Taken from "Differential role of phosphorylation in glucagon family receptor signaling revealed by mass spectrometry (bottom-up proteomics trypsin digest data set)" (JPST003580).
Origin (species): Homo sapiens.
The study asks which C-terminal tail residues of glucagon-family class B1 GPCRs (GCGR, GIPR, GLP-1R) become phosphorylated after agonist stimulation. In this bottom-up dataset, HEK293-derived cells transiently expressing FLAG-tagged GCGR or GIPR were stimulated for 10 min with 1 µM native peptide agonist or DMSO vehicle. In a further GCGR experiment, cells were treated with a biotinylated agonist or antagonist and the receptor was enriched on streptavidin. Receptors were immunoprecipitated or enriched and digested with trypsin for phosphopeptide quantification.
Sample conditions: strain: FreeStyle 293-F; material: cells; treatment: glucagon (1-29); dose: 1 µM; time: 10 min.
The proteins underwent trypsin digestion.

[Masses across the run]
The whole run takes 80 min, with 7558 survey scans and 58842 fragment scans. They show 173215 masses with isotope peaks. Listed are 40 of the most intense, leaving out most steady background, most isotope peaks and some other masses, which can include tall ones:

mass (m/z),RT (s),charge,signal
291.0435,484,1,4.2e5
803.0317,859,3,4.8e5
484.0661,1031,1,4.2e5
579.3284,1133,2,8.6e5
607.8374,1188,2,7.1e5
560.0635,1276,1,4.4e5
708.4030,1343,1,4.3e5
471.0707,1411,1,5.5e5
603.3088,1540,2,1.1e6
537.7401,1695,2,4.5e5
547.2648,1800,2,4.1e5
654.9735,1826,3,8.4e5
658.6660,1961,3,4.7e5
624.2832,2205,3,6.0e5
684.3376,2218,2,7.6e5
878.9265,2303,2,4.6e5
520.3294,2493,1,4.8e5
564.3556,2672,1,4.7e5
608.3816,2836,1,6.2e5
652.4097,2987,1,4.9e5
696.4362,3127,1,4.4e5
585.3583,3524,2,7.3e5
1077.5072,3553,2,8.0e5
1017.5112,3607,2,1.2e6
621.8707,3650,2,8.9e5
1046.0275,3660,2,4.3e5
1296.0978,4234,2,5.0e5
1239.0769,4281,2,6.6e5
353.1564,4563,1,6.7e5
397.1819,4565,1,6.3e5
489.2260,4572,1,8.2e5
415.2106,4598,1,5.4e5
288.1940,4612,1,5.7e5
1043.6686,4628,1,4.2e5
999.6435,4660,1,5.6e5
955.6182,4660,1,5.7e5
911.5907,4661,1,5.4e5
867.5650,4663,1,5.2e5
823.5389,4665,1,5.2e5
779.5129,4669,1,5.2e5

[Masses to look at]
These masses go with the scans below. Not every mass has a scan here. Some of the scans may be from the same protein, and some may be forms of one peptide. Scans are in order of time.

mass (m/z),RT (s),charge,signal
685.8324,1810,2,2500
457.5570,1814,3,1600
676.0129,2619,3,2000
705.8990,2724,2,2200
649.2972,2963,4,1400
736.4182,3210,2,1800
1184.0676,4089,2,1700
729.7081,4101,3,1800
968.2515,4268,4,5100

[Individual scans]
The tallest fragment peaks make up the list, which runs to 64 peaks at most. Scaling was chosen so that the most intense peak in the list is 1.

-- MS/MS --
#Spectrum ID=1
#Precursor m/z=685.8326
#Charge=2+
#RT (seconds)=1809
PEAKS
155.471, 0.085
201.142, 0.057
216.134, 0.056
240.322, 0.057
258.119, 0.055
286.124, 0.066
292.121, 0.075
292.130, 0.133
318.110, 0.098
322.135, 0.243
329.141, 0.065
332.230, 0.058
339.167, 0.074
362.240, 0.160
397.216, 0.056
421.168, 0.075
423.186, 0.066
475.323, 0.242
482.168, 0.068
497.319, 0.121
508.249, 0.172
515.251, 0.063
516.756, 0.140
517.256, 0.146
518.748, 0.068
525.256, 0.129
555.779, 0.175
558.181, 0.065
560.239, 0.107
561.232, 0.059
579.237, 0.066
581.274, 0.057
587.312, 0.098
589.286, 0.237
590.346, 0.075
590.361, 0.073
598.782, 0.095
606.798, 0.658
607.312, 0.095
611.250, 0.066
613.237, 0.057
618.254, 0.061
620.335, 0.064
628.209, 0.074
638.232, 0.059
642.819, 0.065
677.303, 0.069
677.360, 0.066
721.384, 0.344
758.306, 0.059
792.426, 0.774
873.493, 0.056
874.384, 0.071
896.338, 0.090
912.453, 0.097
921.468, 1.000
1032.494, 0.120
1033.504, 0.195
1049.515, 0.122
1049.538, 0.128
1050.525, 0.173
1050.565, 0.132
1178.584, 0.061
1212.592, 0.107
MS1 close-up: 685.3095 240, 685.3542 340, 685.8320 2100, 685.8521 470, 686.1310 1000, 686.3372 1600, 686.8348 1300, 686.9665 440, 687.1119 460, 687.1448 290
Sequences that fit:
#1 SAYQEAMDISKK [secure, 99%]
Explained peaks: int. SK = 216.13, int. YQ = 292.13, int. AMD = 318.11, b(3) = 322.14, y(3) = 362.24, int. YQE = 421.17, y(4) = 475.32, y(9)-NH3^2 = 516.76, y(9)-NH3^2+i = 517.26, b(5)-H2O = 561.23, b(5) = 579.24, y(5) = 590.35, y(10)^2 = 606.80, y(6) = 721.38, y(7) = 792.43, b(8) = 896.34, y(8) = 921.47, y(9)-NH3 = 1032.49, y(9) = 1049.54, y(10) = 1212.59

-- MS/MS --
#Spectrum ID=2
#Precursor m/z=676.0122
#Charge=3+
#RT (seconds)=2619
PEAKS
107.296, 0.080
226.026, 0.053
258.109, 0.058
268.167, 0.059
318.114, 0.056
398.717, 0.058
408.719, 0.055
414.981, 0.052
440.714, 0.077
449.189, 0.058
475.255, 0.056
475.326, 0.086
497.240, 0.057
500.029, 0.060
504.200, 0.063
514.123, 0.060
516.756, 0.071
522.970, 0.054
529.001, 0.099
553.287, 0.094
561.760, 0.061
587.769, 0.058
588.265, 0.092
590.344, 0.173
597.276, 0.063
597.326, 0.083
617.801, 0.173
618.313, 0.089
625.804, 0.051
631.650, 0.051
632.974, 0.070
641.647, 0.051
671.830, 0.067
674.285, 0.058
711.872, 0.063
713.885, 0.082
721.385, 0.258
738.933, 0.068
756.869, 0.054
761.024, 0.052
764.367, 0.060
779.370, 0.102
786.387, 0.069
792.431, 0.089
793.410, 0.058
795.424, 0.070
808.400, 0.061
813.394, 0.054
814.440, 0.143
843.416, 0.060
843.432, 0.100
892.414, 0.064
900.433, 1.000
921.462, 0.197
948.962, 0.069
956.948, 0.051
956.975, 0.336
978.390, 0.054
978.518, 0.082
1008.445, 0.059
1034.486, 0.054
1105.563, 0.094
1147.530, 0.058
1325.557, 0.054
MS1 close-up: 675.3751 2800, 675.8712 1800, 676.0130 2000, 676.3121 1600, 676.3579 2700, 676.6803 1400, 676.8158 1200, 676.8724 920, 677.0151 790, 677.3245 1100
Compared with scan 1, this peptide measures about 655.36 Da heavier. The peaks in common include that scan's y(4), y(5), y(6), y(7) and y(8).
Sequences that fit:
#1 IIDSARSAYQEAMDISKK [probable, 90%]
Explained peaks: int. QE = 258.11, int. AMD = 318.11, b(8)-H2O^2 = 398.72, y(4) = 475.33, y(9)-NH3^2 = 516.76, b(10)^2 = 553.29, y(5) = 590.34, b(11)^2 = 617.80, y(6) = 721.39, y(7) = 792.43, b(8) = 814.44, y(16)^2 = 900.43, y(8) = 921.46, y(17)^2 = 956.98, b(10) = 1105.56

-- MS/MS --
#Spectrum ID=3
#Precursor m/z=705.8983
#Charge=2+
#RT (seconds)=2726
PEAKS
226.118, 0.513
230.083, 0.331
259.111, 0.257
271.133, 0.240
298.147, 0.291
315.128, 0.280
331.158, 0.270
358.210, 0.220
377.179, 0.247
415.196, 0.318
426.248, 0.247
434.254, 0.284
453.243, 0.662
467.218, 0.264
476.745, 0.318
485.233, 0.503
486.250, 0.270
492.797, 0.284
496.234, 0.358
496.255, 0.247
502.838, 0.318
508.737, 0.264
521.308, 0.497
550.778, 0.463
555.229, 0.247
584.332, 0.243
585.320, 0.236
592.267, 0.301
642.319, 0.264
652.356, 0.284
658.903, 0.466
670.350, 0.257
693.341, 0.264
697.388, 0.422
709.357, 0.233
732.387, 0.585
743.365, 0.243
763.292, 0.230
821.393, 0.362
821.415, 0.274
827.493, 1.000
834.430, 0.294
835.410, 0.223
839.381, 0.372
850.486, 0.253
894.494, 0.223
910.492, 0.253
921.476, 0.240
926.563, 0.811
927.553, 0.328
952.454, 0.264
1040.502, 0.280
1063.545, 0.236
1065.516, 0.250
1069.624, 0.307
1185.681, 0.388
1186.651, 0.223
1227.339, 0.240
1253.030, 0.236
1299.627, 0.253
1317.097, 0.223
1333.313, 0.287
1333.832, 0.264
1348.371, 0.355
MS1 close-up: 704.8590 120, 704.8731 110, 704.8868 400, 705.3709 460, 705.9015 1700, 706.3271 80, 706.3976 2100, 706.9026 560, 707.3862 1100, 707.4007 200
Sequences that fit:
#1 PQNLLINTEGAIK [uncertain, 50%]
Explained peaks: b(2) = 226.12, b(4) = 453.24, y(11)-H2O^2 = 584.33, precursor-NH3^2 = 697.39, y(7) = 732.39, b(8) = 894.49, b(10)-NH3 = 1063.55, y(11) = 1185.68

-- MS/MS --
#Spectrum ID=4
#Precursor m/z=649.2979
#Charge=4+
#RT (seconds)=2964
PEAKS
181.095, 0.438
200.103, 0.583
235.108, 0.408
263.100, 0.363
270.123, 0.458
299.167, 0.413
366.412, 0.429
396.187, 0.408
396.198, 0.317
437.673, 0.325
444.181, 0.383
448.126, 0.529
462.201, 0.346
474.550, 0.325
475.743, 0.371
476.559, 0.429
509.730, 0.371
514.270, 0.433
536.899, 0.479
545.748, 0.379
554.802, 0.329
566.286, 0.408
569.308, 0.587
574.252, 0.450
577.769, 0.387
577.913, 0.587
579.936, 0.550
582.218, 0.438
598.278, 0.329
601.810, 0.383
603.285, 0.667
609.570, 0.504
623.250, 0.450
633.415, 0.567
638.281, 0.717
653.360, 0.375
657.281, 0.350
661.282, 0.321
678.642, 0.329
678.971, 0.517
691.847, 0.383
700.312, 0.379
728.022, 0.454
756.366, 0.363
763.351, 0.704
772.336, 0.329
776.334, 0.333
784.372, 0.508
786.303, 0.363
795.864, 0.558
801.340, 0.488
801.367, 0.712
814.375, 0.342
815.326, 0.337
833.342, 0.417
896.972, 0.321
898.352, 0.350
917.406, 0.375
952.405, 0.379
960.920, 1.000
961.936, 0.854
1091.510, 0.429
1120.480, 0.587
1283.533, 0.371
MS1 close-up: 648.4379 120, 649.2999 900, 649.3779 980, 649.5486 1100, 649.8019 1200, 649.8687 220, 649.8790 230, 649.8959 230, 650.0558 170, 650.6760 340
Sequences that fit:
#1 QAVDFLSNEGHIYSTVDDDH[+57.0215]FK [outside chance, 30%]
#2 QAVDFLSNEGHIYSTVDDD[+57.0215]HFK [outside chance, 5%]
These differ only in where the modification sits.
Explained peaks, assuming the first: b(2) = 200.10, b(3) = 299.17, b(4)-H2O = 396.19, y(4) = 603.29, y(17)^3 = 678.64, y(17)^3+i = 678.97, y(5)-H2O = 700.31, y(13)^2 = 795.86, y(6)-H2O = 815.33, y(6) = 833.34, y(15)^2 = 917.41, y(16)-NH3^2 = 952.41, y(16)^2 = 960.92, y(9) = 1120.48, y(10) = 1283.53

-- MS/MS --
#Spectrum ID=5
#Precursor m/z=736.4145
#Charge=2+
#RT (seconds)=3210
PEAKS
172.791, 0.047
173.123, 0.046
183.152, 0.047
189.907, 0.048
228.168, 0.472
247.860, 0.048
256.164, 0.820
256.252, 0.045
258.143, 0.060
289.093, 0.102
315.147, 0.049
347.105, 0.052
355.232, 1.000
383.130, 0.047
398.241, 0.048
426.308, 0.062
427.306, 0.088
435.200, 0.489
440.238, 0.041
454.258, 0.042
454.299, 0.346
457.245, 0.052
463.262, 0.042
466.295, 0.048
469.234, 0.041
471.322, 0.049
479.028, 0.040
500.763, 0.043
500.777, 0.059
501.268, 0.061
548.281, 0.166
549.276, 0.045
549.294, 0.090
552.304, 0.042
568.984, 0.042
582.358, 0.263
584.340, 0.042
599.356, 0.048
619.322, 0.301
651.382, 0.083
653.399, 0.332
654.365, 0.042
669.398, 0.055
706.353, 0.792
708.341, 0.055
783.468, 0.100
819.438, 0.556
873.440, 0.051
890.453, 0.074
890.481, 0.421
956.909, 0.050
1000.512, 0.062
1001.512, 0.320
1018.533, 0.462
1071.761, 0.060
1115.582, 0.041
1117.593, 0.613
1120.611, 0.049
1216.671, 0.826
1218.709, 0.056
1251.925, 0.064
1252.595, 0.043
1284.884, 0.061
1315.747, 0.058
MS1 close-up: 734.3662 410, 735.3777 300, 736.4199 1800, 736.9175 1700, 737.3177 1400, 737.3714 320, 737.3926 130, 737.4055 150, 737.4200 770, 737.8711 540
Sequences that fit:
#1 [+57.0215]-VVVVQAISALC[+57.0215]QK [probable, 85%]
Explained peaks: a(2) = 228.17, b(2) = 256.16, y(2)-NH3 = 258.14, int. C[+57.0215]Q = 289.09, b(3) = 355.23, int. VVQA = 398.24, a(4) = 426.31, y(3) = 435.20, b(4) = 454.30, y(9)-H2O^2 = 500.76, y(4) = 548.28, b(5) = 582.36, y(5) = 619.32, b(6) = 653.40, y(6) = 706.35, y(7) = 819.44, y(8)-NH3 = 873.44, y(8) = 890.48, y(9)-H2O = 1000.51, y(9)-NH3 = 1001.51, y(9) = 1018.53, y(10) = 1117.59, y(11) = 1216.67, y(12) = 1315.75

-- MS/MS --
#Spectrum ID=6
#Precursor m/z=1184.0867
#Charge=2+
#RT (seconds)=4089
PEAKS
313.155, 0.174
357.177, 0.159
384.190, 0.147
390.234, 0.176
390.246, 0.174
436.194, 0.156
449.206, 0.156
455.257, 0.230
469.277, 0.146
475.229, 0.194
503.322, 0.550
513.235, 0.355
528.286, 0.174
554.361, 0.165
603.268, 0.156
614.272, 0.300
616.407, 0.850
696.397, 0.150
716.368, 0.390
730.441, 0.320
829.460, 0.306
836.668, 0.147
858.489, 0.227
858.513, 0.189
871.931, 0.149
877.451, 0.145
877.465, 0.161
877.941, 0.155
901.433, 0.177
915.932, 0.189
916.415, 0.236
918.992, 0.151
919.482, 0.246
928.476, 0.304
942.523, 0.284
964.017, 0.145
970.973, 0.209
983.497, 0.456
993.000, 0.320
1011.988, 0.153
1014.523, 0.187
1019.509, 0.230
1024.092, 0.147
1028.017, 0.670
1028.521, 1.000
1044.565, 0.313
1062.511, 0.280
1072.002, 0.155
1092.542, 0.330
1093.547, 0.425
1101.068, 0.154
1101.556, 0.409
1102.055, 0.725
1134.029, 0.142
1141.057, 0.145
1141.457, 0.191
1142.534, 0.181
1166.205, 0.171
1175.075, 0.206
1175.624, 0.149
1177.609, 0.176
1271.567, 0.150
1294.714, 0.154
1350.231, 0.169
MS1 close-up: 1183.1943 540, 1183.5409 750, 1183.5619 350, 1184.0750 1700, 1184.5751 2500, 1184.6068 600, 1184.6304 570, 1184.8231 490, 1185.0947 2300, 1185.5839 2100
Sequences that fit:
#1 ILYLINQGEHLGTTEATEAFF [secure, 99%]
Explained peaks: y(2) = 313.16, y(3) = 384.19, b(3) = 390.23, int. TEAF = 449.21, int. LINQ = 469.28, b(4) = 503.32, y(4) = 513.24, y(5) = 614.27, b(5) = 616.41, b(6) = 730.44, b(7) = 858.51, b(16)^2 = 877.47, b(17)-H2O^2 = 918.99, b(17)-NH3^2 = 919.48, b(18)-H2O^2 = 983.50, b(19)-NH3^2 = 1019.51, b(19)^2 = 1028.02, b(19)^2+i = 1028.52, b(9) = 1044.57, y(19)-NH3^2 = 1062.51, b(20)-H2O^2 = 1092.54, b(20)^2 = 1101.56, b(20)^2+i = 1102.06, precursor-H2O^2 = 1175.08, b(11) = 1294.71

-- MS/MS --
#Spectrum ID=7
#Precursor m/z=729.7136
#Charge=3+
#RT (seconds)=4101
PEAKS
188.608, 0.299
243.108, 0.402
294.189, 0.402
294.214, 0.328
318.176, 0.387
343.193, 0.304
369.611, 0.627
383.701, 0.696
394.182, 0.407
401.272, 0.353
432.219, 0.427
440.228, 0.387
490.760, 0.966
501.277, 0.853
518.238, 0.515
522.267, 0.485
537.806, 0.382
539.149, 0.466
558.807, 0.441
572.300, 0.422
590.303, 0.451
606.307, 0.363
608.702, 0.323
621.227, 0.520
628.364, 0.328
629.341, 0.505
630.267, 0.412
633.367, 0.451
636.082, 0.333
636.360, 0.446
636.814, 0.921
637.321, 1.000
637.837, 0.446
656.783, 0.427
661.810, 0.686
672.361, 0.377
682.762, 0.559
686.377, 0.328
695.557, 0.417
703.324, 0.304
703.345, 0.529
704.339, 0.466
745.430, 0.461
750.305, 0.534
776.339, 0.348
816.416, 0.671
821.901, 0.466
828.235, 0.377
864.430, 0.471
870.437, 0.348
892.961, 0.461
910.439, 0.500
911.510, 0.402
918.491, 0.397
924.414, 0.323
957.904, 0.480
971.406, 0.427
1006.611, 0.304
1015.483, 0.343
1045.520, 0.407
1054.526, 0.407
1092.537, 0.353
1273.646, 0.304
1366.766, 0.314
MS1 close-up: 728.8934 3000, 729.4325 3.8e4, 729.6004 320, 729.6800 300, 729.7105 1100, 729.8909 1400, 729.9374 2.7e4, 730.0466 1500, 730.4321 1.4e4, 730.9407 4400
Sequences that fit:
#1 [+57.0215]-LFNLVHQAYEVLSDPQTR [favoured, 70%]
Explained peaks: b(2) = 318.18, b(3) = 432.22, b(8)^2 = 490.76, y(4) = 501.28, b(9)^2 = 572.30, b(10)^2 = 636.81, b(10)^2+i = 637.32, y(6) = 703.35, y(7) = 816.42, y(14)^2 = 821.90

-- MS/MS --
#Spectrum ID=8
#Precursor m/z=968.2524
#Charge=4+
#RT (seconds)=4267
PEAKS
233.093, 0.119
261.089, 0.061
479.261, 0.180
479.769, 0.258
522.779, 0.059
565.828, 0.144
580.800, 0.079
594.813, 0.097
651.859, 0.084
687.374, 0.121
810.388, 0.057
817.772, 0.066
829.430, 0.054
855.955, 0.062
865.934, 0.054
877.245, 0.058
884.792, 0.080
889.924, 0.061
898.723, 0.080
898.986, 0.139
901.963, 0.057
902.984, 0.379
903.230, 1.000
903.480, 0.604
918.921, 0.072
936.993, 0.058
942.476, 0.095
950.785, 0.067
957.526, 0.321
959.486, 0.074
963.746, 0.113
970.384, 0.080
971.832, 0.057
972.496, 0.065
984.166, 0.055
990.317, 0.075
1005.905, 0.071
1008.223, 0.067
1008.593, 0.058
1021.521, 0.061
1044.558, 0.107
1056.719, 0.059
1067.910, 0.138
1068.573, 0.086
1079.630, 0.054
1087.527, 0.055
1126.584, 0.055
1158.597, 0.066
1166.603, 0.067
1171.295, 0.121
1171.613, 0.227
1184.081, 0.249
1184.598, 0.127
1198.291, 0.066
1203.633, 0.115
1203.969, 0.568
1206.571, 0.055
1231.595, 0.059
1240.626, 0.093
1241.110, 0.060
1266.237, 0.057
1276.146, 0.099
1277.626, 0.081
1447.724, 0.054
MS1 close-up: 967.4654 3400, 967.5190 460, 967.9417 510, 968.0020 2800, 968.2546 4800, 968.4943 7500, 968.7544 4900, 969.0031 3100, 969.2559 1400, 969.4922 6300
Sequences that fit:
#1 EMPPTNPIRLGLALN[+0.9840]FSVFHYEIANSPEEAISLAK [favoured, 70%]
#2 EMPPTNPIRLGLALNFSVFHYEIANSPEEAISLAK as its M+1 isotope [outside chance, 10%]
A deamidated peptide is hard to tell from a heavier isotope of the unmodified one.
Explained peaks, assuming the first: a(2) = 233.09, b(2) = 261.09, y(9)^2 = 479.26, y(10)^2 = 522.78, b(11)-H2O^2 = 594.81, b(12)-NH3^2 = 651.86, b(13)-NH3^2 = 687.37, y(33)^4 = 903.23, y(33)^4+i = 903.48, y(9) = 957.53, precursor-H2O^4 = 963.75, b(26)^3 = 971.83, y(10) = 1044.56, y(20)^2 = 1126.58, y(11) = 1158.60, y(32)^3 = 1171.61, y(21)^2 = 1184.08, y(33)^3 = 1203.97, y(22)-H2O^2 = 1231.60, y(22)^2 = 1240.63, y(23)^2 = 1276.15

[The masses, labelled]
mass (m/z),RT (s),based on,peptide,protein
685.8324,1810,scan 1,SAYQEAMDISKK,SFN
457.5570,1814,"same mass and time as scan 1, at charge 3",SAYQEAMDISKK,SFN
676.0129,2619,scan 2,IIDSARSAYQEAMDISKK,SFN
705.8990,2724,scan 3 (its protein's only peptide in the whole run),PQNLLINTEGAIK (uncertain),"CDK2, if the peptide is right (rests on one peptide)"
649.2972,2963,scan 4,QAVDFLSNEGHIYSTVDDDH[+57.0215]FK (only a guess),"RPA2, if the peptide is right"
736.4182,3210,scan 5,[+57.0215]-VVVVQAISALC[+57.0215]QK,COPG1 (or a close relative)
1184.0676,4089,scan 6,ILYLINQGEHLGTTEATEAFF,COPG1
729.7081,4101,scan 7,[+57.0215]-LFNLVHQAYEVLSDPQTR (uncertain),"DNAJC11, if the peptide is right"
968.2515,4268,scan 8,EMPPTNPIRLGLALN[+0.9840]FSVFHYEIANSPEEAISLAK (uncertain),"SFN, if the peptide is right"

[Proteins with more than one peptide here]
- Scans 1 and 2: 2 peptides of 14-3-3 protein sigma (SFN, P31947). These scans cover residues 143-160 of its 248 residues. Scan 8 may belong here too.
- Scans 5 and 6: 2 peptides of Coatomer subunit gamma-1 (COPG1, Q9Y678). These scans cover residues 51-71 and 377-389 of its 874 residues. 1 of the peptides could also come from a close relative.